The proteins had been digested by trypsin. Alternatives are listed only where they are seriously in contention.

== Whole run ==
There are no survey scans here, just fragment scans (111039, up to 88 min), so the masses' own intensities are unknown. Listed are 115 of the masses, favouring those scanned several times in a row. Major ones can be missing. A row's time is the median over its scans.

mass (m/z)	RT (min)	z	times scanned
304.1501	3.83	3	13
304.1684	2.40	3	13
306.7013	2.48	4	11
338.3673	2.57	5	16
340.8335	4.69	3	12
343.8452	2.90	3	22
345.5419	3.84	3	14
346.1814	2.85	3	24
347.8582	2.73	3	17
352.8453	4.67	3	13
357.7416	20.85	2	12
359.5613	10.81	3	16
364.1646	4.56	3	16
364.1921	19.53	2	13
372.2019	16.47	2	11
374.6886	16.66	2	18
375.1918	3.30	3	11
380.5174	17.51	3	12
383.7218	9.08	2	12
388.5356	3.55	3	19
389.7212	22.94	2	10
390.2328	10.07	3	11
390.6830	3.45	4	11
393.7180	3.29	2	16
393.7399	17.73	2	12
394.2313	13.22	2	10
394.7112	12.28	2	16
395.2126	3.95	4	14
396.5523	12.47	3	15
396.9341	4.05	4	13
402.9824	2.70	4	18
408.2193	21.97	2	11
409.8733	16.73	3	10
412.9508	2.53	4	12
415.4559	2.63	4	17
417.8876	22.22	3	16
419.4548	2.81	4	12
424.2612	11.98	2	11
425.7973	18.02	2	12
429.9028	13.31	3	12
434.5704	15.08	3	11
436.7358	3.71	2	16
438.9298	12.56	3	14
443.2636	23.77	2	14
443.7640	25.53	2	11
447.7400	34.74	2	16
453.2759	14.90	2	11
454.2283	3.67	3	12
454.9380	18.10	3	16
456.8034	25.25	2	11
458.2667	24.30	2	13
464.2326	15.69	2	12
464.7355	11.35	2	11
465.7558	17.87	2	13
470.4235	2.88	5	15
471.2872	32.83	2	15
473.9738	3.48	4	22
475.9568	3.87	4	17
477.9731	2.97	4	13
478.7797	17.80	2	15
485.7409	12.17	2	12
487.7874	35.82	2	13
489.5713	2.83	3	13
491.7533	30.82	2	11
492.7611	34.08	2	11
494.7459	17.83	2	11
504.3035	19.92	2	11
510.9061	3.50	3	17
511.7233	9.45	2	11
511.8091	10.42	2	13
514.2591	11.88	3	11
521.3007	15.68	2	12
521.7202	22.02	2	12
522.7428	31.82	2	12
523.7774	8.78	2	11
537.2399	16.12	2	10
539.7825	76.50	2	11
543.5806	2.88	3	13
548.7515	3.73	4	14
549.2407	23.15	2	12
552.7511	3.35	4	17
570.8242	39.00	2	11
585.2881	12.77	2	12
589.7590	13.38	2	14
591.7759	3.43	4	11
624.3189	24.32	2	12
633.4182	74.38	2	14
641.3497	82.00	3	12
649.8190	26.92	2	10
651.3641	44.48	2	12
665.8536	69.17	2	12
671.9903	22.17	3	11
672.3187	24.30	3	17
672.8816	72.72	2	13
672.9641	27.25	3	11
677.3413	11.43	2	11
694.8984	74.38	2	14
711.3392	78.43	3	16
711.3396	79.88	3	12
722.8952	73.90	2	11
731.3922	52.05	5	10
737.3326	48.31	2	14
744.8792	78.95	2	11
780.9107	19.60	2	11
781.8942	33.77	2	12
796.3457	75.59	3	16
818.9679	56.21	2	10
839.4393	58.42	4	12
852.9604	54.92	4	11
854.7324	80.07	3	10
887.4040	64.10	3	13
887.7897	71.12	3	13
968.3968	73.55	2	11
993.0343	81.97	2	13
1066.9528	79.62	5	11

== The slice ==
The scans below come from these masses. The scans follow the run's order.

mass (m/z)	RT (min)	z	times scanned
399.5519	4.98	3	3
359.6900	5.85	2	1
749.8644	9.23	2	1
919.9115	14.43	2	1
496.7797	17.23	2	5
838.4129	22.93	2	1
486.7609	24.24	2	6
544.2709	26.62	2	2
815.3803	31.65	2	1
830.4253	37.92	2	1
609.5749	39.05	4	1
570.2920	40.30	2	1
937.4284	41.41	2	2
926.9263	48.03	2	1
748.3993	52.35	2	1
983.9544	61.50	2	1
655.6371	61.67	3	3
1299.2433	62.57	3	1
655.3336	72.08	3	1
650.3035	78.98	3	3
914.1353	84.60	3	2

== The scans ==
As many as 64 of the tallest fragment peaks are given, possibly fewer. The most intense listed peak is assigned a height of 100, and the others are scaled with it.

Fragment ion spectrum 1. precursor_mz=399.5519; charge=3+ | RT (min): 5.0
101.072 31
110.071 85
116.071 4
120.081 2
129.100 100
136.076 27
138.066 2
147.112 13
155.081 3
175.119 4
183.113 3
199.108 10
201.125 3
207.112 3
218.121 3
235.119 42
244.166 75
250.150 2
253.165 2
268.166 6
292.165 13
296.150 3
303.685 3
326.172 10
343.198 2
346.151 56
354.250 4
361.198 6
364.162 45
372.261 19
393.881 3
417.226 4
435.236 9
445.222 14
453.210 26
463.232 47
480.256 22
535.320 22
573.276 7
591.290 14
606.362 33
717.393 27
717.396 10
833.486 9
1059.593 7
Candidate peptides:
* HPEVQAYKPK 0.99
Ions assigned: y1 147.11; y2 244.17; y3 372.26; y4 535.32; y4^2+ 268.17; y5 606.36; y5^2+ 303.69; y7 833.49; y9 1059.59; b2 235.12; b3 364.16; b4 463.23; b5 591.29; b5^2+ 296.15; y3-18 354.25; y6-17 717.39; b3-18 346.15; b4-18 445.22; b5-18 573.28; a4 435.24; prec-17^3+ 393.88; int(YK) 292.17; int(PEV) 326.17; immonium Q 101.07; immonium H 110.07; immonium Y 136.08

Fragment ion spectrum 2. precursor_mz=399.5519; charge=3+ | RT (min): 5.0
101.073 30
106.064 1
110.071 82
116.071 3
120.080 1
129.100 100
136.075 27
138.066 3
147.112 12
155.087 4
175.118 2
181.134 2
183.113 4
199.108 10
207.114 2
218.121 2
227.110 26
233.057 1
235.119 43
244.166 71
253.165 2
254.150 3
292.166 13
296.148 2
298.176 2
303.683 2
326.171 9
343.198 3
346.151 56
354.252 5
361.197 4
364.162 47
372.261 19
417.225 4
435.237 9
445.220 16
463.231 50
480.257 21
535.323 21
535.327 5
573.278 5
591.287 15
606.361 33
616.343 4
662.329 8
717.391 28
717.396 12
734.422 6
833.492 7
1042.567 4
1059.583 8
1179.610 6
Same precursor as scan 1 and at about the same time. Shared peaks include that scan's y1, y2, y3, y4, y5, y5^2+, y7 and y9.
Candidate peptides:
* HPEVQAYKPK 0.99
Ions assigned: y1 147.11; y2 244.17; y3 372.26; y4 535.32; y5 606.36; y5^2+ 303.68; y6 734.42; y7 833.49; y9 1059.58; b2 235.12; b3 364.16; b4 463.23; b5 591.29; b5^2+ 296.15; b6 662.33; y3-18 354.25; y6-17 717.39; y9-17 1042.57; b3-18 346.15; b4-18 445.22; b5-18 573.28; a4 435.24; int(YK) 292.17; int(PEV) 326.17; immonium H 110.07; immonium Y 136.08

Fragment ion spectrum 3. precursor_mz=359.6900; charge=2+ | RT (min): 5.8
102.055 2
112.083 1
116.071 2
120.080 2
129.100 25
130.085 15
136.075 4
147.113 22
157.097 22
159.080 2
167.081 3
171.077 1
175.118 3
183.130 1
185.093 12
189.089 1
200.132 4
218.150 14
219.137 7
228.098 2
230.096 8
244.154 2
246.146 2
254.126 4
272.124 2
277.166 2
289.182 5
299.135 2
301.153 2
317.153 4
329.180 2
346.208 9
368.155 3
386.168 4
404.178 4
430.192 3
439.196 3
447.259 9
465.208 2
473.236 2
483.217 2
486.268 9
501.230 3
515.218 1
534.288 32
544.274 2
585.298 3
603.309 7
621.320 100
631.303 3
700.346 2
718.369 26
Candidate peptides:
* PSSTGAAK 0.99
Ions assigned: y1 147.11; y2 218.15; y4 346.21; y5 447.26; y6 534.29; y7 621.32; b2 185.09; b3 272.12; b5 430.19; b6 501.23; y1-17 130.09; y4-17 329.18; y7-18 603.31; b2-18 167.08; b6-18 483.22; a2 157.10; a6 473.24; prec 718.37; int(ST-18) 171.08; int(ST) 189.09; int(TGAA) 301.15

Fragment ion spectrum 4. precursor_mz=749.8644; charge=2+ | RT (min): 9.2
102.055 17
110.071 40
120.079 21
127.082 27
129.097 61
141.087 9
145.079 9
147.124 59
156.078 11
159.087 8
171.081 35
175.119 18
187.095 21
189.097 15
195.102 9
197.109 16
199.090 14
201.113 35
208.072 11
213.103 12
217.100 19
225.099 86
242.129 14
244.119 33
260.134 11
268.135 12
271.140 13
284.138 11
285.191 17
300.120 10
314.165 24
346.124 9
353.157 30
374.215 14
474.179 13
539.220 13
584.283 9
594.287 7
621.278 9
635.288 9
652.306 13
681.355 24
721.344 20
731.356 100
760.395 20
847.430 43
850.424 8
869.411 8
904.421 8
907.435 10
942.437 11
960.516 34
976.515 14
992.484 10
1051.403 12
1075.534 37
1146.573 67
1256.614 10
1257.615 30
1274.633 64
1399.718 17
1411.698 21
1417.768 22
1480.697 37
Candidate peptides:
* SHQADLSGITDQAR 0.99
Ions assigned: y1 175.12; y3 374.22; y7 760.40; y8 847.43; y9 960.52; y10 1075.53; y11 1146.57; y12 1274.63; y13 1411.70; b2 225.10; b3 353.16; b5 539.22; b6 652.31; y12-18 1256.61; y12-17 1257.62; b6-17 635.29; b10-18 992.48; immonium H 110.07

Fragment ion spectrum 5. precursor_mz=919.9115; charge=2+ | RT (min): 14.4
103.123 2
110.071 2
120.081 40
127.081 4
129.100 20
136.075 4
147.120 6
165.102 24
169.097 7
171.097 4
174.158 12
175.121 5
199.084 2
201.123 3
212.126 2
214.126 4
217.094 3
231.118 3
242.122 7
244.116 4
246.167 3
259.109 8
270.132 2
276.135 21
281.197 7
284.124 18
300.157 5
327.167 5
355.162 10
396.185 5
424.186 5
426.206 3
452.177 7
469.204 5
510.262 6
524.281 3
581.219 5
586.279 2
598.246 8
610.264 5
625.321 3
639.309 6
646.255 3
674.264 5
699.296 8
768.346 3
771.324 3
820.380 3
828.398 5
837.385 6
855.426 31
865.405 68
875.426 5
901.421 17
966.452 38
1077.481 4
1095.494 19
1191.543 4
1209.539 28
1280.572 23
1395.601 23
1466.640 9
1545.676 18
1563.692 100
Candidate peptides:
* FQPADANETPEETYAR 0.99
Ions assigned: y1 175.12; y4 510.26; y5 639.31; y6 768.35; y7 865.41; y8 966.45; y9 1095.49; y10 1209.54; y11 1280.57; y12 1395.60; y13 1466.64; y14 1563.69; b2 276.14; y9-18 1077.48; y14-18 1545.68; b2-17 259.11; int(PA) 169.10; int(PAD) 284.12; int(PADA) 355.16; int(PADAN) 469.20; int(PADANE) 598.25; immonium F 120.08; immonium Y 136.08

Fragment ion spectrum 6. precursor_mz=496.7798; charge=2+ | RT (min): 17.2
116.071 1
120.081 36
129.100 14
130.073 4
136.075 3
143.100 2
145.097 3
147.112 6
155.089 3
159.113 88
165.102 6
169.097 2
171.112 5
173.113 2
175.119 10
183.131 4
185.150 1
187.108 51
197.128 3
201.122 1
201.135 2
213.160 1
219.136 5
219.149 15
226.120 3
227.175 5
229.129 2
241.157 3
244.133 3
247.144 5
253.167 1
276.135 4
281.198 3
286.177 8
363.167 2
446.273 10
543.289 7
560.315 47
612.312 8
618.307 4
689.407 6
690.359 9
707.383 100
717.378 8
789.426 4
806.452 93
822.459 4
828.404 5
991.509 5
Candidate peptides:
* SVVFNTVAR 0.90
Ions assigned: y1 175.12; y4 446.27; y5 560.32; y6 707.38; y7 806.45; b2 187.11; b3 286.18; y2-17 229.13; y5-17 543.29; y6-17 690.36; y7-17 789.43; b2-18 169.10; a2 159.11; int(VA) 171.11; int(TV) 201.12; int(VF-28) 219.15; int(VF) 247.14; int(FNT) 363.17; immonium F 120.08

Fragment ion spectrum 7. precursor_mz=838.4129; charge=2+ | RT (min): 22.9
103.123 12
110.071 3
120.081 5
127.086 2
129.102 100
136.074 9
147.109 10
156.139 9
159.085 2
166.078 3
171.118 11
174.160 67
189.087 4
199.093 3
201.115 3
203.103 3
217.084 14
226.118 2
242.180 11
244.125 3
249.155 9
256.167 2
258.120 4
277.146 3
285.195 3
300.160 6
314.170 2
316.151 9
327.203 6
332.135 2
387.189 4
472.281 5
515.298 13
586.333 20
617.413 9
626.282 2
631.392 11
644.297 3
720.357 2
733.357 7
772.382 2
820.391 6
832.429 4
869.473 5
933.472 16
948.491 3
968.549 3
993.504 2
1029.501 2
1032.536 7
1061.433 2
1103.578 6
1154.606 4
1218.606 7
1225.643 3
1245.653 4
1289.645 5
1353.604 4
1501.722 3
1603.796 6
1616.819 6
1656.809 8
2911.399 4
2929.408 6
Candidate peptides:
* SEVAADAVTVM[+15.9949]NPDLK 0.99
Ions assigned: y4 472.28; y6 733.36; y7 832.43; y8 933.47; y9 1032.54; y10 1103.58; y11 1218.61; y12 1289.65; b2 217.08; b3 316.15; b4 387.19; b7 644.30; y1-18 129.10; y8-64 869.47; y9-64 968.55; y11-64 1154.61; y12-64 1225.64; b7-18 626.28; a2 189.09

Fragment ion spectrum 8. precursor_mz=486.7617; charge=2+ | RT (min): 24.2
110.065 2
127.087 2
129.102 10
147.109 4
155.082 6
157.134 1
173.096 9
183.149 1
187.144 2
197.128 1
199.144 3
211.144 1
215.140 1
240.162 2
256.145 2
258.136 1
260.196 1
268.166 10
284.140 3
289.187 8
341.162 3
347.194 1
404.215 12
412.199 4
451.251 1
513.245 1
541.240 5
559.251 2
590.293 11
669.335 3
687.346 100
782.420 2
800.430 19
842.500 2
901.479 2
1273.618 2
Candidate peptides:
* ATLPWGAEK 0.99
Ions assigned: y3 347.19; y4 404.22; y5 590.29; y6 687.35; y7 800.43; y8 901.48; y1-18 129.10; y6-18 669.34; y7-18 782.42; b2-18 155.08; b3-18 268.17; int(LP-28) 183.15; int(TL-28) 187.14; int(TL-18) 197.13; int(LP) 211.14; int(TL) 215.14; int(PW-28) 256.15; int(PW) 284.14; int(PWG) 341.16; int(PWGA) 412.20; int(PWGAE) 541.24

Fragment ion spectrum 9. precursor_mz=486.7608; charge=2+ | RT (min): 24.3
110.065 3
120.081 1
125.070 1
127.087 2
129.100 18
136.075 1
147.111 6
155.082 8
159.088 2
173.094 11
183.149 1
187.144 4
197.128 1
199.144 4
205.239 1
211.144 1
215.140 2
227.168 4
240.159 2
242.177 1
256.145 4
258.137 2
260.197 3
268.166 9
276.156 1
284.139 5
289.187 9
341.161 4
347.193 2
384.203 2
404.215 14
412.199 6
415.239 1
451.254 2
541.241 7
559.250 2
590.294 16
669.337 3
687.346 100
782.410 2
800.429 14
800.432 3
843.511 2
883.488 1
Same precursor as scan 8 and at about the same time. Shared peaks include scan 8's y3, y4, y5, y6 and y7.
Candidate peptides:
* ATLPWGAEK 0.99
Ions assigned: y1 147.11; y2 276.16; y3 347.19; y4 404.22; y5 590.29; y6 687.35; y7 800.43; b2 173.09; y6-18 669.34; b2-18 155.08; b3-18 268.17; int(LP-28) 183.15; int(TL-28) 187.14; int(TL-18) 197.13; int(LP) 211.14; int(TL) 215.14; int(PW-28) 256.15; int(PW) 284.14; int(PWG) 341.16; int(PWGA) 412.20; int(PWGAE) 541.24

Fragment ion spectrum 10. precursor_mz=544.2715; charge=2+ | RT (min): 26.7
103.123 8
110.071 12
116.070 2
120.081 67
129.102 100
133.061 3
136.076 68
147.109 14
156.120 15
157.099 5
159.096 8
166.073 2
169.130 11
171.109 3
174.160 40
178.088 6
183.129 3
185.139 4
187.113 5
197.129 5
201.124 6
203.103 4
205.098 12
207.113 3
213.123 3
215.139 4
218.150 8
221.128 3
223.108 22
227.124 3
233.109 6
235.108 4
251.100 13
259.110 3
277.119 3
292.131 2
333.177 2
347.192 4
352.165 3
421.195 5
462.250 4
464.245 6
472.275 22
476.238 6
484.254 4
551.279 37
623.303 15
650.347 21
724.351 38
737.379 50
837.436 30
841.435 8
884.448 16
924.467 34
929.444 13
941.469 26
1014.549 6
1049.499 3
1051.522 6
Candidate peptides:
* YSLTFEEAK 0.99
Ions assigned: y2 218.15; y3 347.19; y4 476.24; y5 623.30; y6 724.35; y7 837.44; y8 924.47; b2 251.10; y1-18 129.10; y2-17 201.12; a2 223.11; immonium F 120.08; immonium Y 136.08
Probable co-eluting peptide: FGFSVSSTTR, charge 2, m/z 544.77; its peaks: b2 205.10; b3 352.17; y4 464.25; y5 551.28; y6 650.35; y7 737.38; y8 884.45; y9 941.47

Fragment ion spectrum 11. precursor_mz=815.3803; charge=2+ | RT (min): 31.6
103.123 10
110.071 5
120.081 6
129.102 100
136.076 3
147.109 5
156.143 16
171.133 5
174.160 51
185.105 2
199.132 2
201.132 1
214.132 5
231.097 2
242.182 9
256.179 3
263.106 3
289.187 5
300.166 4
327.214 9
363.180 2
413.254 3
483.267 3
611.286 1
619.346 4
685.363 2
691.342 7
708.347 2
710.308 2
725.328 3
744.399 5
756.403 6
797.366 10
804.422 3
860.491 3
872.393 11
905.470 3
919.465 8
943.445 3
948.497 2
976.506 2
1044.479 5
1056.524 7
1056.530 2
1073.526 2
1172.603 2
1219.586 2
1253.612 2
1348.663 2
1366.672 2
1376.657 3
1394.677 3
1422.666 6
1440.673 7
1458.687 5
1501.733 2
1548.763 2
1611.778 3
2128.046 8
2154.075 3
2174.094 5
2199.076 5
Candidate peptides:
* DFFYHYATTPPNR selected as M+1 0.90
Ions assigned: y4 483.27; y6 685.36; y7 756.40; y8 919.47; y9 1056.52; y10 1219.59; b2 263.11; immonium H 110.07; immonium F 120.08; immonium Y 136.08

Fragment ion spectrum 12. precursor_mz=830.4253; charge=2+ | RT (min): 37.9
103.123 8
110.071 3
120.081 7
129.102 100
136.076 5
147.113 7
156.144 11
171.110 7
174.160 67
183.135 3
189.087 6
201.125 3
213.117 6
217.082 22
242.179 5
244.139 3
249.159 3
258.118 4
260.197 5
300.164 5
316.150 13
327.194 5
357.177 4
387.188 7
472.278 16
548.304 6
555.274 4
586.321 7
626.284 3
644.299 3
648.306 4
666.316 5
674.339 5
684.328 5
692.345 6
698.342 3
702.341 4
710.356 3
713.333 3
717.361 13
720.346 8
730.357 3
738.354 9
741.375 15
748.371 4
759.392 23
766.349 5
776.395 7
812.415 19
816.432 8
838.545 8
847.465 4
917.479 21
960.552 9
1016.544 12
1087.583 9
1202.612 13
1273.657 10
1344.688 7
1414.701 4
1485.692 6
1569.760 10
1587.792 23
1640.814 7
Compared with scan 7, the neutral mass is about 15.98 Da lighter. Shared peaks include that scan's b2, b3, b4 and y4. Shifted by that mass: that scan's y8 to 917.48, y9 to 1016.54, y10 to 1087.58, y11 to 1202.61, y12 to 1273.66.
Candidate peptides:
* SEVAADAVTVMNPDLK 0.90
Ions assigned: y1 147.11; y2 260.20; y4 472.28; y5 586.32; y6 717.36; y7 816.43; y8 917.48; y9 1016.54; y10 1087.58; y11 1202.61; y12 1273.66; y13 1344.69; b2 217.08; b3 316.15; b4 387.19; y1-18 129.10; b7-18 626.28; a2 189.09; int(VAAD) 357.18

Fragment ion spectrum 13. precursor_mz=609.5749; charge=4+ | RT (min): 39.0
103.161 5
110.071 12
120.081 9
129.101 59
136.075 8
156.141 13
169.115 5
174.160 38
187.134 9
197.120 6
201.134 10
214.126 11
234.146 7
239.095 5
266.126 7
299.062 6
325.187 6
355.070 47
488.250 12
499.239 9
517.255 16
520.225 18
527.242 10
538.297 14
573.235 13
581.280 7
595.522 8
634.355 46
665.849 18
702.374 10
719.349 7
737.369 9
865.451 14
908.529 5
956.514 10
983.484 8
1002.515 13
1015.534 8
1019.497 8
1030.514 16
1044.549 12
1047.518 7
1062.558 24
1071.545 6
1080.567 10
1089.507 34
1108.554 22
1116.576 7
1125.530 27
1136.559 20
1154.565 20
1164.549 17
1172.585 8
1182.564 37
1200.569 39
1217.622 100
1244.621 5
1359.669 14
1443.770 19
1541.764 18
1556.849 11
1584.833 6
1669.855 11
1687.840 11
Candidate peptides:
* HQLQETLGTVHDISQLPVQYK selected as M+1 0.30
* none of these 0.70
Ions assigned: y5 634.36; y14 1584.83; b2 266.13; b6 737.37; b11 1244.62; b12 1359.67; b15 1687.84; y1-18 129.10; b6-18 719.35; b14-18 1541.76; b15-18 1669.86; immonium H 110.07; immonium Y 136.08

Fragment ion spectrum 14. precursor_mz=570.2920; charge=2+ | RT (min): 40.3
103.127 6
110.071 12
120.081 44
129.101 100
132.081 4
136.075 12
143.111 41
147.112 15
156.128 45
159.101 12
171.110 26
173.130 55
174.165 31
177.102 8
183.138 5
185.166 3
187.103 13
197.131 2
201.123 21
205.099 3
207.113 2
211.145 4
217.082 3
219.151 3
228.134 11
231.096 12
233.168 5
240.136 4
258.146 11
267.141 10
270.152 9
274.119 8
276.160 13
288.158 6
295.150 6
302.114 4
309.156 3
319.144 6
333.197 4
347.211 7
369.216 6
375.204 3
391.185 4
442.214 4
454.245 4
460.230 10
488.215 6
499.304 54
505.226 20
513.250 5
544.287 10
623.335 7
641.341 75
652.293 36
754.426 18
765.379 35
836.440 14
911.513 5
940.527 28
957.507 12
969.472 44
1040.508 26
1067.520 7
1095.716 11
Candidate peptides:
* VAGFLFNDEK 0.99
Ions assigned: y1 147.11; y2 276.16; y3 391.19; y4 505.23; y5 652.29; y6 765.38; y8 969.47; y9 1040.51; b2 171.11; b3 228.13; b4 375.20; y1-18 129.10; y2-18 258.15; a4 347.21; immonium F 120.08

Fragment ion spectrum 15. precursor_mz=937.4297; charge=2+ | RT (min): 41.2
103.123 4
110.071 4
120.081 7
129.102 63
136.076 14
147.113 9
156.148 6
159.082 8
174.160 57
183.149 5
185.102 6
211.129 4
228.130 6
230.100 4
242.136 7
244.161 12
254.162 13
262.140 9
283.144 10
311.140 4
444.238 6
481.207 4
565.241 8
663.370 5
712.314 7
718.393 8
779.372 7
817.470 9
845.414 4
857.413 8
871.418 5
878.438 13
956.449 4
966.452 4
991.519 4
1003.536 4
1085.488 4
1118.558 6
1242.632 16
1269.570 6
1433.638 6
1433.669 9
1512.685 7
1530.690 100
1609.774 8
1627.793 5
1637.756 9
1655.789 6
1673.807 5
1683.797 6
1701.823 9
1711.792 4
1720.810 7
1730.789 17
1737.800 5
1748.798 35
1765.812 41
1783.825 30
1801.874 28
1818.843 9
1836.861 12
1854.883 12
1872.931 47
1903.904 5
Candidate peptides:
* FYEGEEGEDPYISLPK selected as M+1 0.55
* none of these 0.45
Ions assigned: y1 147.11; y2 244.16; y7 817.47; y10 1118.56; y13 1433.67; b2 311.14; y1-18 129.10; a2 283.14; immonium F 120.08; immonium Y 136.08

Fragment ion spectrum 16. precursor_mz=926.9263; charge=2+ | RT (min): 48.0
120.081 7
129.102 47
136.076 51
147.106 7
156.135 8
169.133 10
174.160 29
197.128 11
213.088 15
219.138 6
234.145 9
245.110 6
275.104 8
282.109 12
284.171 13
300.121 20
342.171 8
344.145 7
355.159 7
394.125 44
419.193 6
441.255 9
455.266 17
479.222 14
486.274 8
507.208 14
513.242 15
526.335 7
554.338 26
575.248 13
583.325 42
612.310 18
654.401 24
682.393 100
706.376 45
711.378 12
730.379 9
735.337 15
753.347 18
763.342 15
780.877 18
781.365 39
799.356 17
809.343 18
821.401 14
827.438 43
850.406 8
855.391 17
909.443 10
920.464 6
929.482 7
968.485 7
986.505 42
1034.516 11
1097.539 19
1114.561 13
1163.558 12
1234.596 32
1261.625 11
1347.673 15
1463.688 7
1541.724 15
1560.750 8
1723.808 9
Candidate peptides:
* [+42.0106]-SYPDSFQGFAVVNDHK 0.99
Ions assigned: y2 284.17; y4 513.24; y5 612.31; y6 711.38; y8 929.48; y9 986.51; y10 1114.56; y11 1261.63; y13 1463.69; y14 1560.75; y14^2+ 780.88; y15 1723.81; y1-18 129.10; y9-18 968.49; y10-17 1097.54; b2-18 275.10; int(PDS-18) 282.11; int(PDS) 300.12; int(PDSFQ) 575.25; immonium F 120.08; immonium Y 136.08
Probable co-eluting peptide: YDDLIAENVDPEFVSK, charge 2, m/z 927.44; its peaks: y2 234.15; b3 394.13; b4 507.21; y6 706.38; y7 821.40; y9 1034.52; y10 1163.56; y11 1234.60; y12 1347.67

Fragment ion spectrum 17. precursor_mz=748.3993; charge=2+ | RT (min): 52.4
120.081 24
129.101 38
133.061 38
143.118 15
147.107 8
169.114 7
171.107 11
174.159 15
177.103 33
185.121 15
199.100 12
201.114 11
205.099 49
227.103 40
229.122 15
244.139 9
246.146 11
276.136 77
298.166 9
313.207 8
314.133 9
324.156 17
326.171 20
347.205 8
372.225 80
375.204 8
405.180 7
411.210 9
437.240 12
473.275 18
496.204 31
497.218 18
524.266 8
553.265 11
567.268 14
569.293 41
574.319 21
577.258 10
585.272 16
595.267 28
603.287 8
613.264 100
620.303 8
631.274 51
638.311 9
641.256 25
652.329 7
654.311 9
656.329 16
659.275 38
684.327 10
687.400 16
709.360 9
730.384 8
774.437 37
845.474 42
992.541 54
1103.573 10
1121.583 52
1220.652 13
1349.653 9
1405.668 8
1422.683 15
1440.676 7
Candidate peptides:
* GFAVEFASLTTPAGK 0.90
Ions assigned: y4 372.23; y5 473.28; y6 574.32; y7 687.40; y8 774.44; y9 845.47; y10 992.54; y11 1121.58; y12 1220.65; b2 205.10; b3 276.14; b4 375.20; y1-18 129.10; y11-18 1103.57; a2 177.10; immonium F 120.08

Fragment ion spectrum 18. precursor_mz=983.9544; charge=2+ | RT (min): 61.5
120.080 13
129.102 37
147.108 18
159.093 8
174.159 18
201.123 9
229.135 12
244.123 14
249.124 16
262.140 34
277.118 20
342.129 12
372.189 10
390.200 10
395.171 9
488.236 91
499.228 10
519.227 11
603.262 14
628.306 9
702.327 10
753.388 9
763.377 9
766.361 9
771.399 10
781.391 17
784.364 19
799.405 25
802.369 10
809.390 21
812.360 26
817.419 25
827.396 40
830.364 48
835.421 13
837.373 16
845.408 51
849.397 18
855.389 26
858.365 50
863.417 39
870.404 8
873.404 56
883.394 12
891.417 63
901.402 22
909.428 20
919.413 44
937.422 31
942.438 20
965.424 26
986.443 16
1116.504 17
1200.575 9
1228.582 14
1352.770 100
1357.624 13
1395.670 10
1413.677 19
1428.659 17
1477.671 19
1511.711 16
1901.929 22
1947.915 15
Candidate peptides:
* EFLM[+15.9949]AEIEHFVDPEDK selected as M+2 0.99
Ions assigned: y2 262.14; y4 488.24; y5 603.26; y6 702.33; y7 849.40; y8 986.44; y10 1228.58; y11 1357.62; y12 1428.66; b2 277.12; b3 390.20; b9 1116.50; b12 1477.67; y1-18 129.10; y15-18^2+ 909.43; b3-18 372.19; b4-18 519.23; a2 249.12; int(DPE) 342.13; int(HFVD) 499.23; immonium F 120.08

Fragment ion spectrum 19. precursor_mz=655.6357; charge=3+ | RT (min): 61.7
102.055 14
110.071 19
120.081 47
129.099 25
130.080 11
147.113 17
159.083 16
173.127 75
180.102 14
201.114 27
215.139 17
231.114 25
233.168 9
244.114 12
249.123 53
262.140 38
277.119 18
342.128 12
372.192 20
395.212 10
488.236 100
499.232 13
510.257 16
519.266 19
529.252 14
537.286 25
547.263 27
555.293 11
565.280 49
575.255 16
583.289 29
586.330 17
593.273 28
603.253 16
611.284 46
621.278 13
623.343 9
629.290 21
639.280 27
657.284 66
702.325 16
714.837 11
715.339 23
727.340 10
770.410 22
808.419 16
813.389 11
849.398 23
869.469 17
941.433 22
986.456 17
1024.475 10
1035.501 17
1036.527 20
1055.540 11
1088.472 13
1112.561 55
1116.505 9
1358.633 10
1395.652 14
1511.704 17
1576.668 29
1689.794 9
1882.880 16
Candidate peptides:
* EFLM[+15.9949]AEIEHFVDPEDK 0.99
Ions assigned: y1 147.11; y2 262.14; y4 488.24; y6 702.33; y7 849.40; y8 986.46; y12^2+ 714.84; b2 277.12; b9 1116.51; y13-64 1511.70; b3-18 372.19; a1 102.06; a2 249.12; int(DPE) 342.13; int(HFVD) 499.23; immonium H 110.07; immonium F 120.08

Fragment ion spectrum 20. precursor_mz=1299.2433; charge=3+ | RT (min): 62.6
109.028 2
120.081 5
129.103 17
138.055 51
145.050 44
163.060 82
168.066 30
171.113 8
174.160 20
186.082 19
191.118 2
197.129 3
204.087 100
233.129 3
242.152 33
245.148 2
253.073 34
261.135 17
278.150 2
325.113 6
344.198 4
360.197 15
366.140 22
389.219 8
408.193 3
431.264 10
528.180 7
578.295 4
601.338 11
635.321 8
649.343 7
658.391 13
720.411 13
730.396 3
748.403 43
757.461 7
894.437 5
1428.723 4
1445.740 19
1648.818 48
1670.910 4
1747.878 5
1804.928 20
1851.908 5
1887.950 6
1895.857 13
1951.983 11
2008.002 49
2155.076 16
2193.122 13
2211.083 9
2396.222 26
Candidate peptides:
* GIAFPYVPDN[+1702.5813]NTFVNLGLNK 0.90
Ions assigned: y4 431.26; y6 658.39; y7 757.46; y13 1445.74; y16 1804.93; y17 1951.98; b2 171.11; b3 242.15; b4 389.22; b6 649.34; b7 748.40; y1-18 129.10; y13-17 1428.72; y16-17^2+ 894.44; b7-18 730.40; a7 720.41; HexNAc fragment 138.06; HexNAc-2H2O 168.07; HexNAc 204.09; HexHexNAc 366.14; Y0 2193.12; Y1 2396.22; int(VP) 197.13; int(FPY) 408.19; immonium F 120.08

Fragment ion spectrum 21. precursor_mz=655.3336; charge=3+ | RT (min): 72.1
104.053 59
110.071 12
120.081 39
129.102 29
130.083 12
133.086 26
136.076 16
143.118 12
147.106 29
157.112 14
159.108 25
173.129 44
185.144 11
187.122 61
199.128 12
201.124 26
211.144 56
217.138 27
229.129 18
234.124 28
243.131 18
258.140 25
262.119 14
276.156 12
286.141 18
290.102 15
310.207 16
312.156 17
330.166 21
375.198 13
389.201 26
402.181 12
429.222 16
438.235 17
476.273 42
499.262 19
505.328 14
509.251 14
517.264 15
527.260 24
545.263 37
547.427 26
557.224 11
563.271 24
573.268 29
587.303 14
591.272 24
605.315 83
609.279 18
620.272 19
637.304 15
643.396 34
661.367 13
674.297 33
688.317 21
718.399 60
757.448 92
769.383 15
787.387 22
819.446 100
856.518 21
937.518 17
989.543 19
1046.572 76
Candidate peptides:
* VSSDLGDLMGGLTIESLEK 0.99
Ions assigned: y2 276.16; y4 476.27; y5 605.32; y6 718.40; y7 819.45; y9 989.54; y10 1046.57; b7 674.30; b8 787.39; y1-18 129.10; y5-18 587.30; b8-18 769.38; int(DLG) 286.14; int(IES-18) 312.16; int(IES) 330.17; immonium M 104.05

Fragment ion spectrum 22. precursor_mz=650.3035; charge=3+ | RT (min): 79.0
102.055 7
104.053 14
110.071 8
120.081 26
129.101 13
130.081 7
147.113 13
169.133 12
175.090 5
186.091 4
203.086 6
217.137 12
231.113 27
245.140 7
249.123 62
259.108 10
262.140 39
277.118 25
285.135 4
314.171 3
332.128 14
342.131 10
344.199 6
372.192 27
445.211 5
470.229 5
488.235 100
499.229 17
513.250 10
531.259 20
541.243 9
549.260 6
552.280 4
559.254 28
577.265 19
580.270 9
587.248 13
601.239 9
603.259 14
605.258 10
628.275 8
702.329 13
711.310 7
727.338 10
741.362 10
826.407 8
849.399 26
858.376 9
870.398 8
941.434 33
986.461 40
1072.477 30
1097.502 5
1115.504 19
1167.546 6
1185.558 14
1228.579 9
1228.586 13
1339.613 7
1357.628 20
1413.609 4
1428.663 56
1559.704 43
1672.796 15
Compared with scan 19, the neutral mass is about 16.00 Da lighter. Recurring here: scan 19's b2, y1, y2, y4, y6, y7 and y8.
Candidate peptides:
* EFLMAEIEHFVDPEDK 0.99
Ions assigned: y1 147.11; y2 262.14; y4 488.24; y5 603.26; y6 702.33; y7 849.40; y8 986.46; y9 1115.50; y10 1228.59; y11 1357.63; y12 1428.66; y13 1559.70; y14 1672.80; b2 277.12; y1-18 129.10; y4-18 470.23; y11-18 1339.61; b2-18 259.11; b3-18 372.19; a1 102.06; a2 249.12; int(MA-28) 175.09; int(MA) 203.09; int(HF) 285.14; int(AEI) 314.17; int(MAE) 332.13; int(DPE) 342.13; int(LMAE) 445.21; int(HFVD) 499.23; int(EHFV) 513.25; immonium M 104.05; immonium H 110.07; immonium F 120.08

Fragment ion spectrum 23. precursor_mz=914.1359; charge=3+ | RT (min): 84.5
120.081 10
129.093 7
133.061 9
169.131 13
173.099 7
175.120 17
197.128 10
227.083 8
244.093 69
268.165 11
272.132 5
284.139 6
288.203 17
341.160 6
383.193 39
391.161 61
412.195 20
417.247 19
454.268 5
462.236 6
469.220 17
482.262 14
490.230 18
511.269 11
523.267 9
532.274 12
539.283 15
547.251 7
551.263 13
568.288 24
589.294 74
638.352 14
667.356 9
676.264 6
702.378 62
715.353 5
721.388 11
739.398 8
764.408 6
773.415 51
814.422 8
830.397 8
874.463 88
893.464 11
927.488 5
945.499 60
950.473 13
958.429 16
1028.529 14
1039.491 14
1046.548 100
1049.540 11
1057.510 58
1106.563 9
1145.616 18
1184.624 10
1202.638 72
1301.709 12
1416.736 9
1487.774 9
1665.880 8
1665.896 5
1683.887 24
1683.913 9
Candidate peptides:
* DQFVGPWQVPVADVGVTATALGDEIR 0.99
Ions assigned: y1 175.12; y2 288.20; y3 417.25; y4 532.27; y5 589.29; y6 702.38; y7 773.42; y8 874.46; y9 945.50; y10 1046.55; y11 1145.62; y12 1202.64; y13 1301.71; y14 1416.74; y15 1487.77; y17 1683.89; b2 244.09; b3 391.16; b4 490.23; b5 547.25; b9 1057.51; y9-18 927.49; y10-18 1028.53; y12-18 1184.62; y17-18 1665.88; b9-18 1039.49; a4 462.24; int(VP) 197.13; int(PVA) 268.17; int(PW) 284.14; int(GPW) 341.16; int(PVAD) 383.19; int(PWQ) 412.20; int(GPWQ) 469.22; int(PVADV) 482.26; int(PWQV) 511.27; int(PVADVG) 539.28; immonium F 120.08

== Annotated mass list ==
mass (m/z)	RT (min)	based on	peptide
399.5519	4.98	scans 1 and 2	HPEVQAYKPK
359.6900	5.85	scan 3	PSSTGAAK
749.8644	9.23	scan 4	SHQADLSGITDQAR
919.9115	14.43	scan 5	FQPADANETPEETYAR
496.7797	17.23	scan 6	SVVFNTVAR
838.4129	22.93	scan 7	SEVAADAVTVM[+15.9949]NPDLK
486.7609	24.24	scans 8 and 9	ATLPWGAEK
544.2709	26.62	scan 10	YSLTFEEAK
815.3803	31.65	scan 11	DFFYHYATTPPNR selected as M+1
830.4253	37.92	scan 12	SEVAADAVTVMNPDLK
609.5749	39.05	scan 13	HQLQETLGTVHDISQLPVQYK selected as M+1 (only a guess)
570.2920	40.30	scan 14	VAGFLFNDEK
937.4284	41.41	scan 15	FYEGEEGEDPYISLPK selected as M+1 (uncertain)
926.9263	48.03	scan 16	[+42.0106]-SYPDSFQGFAVVNDHK
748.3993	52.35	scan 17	GFAVEFASLTTPAGK
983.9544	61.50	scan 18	EFLM[+15.9949]AEIEHFVDPEDK selected as M+2
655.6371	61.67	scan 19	EFLM[+15.9949]AEIEHFVDPEDK
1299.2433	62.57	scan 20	GIAFPYVPDN[+1702.5813]NTFVNLGLNK
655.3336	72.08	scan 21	VSSDLGDLMGGLTIESLEK
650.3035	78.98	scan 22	EFLMAEIEHFVDPEDK
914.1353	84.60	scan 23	DQFVGPWQVPVADVGVTATALGDEIR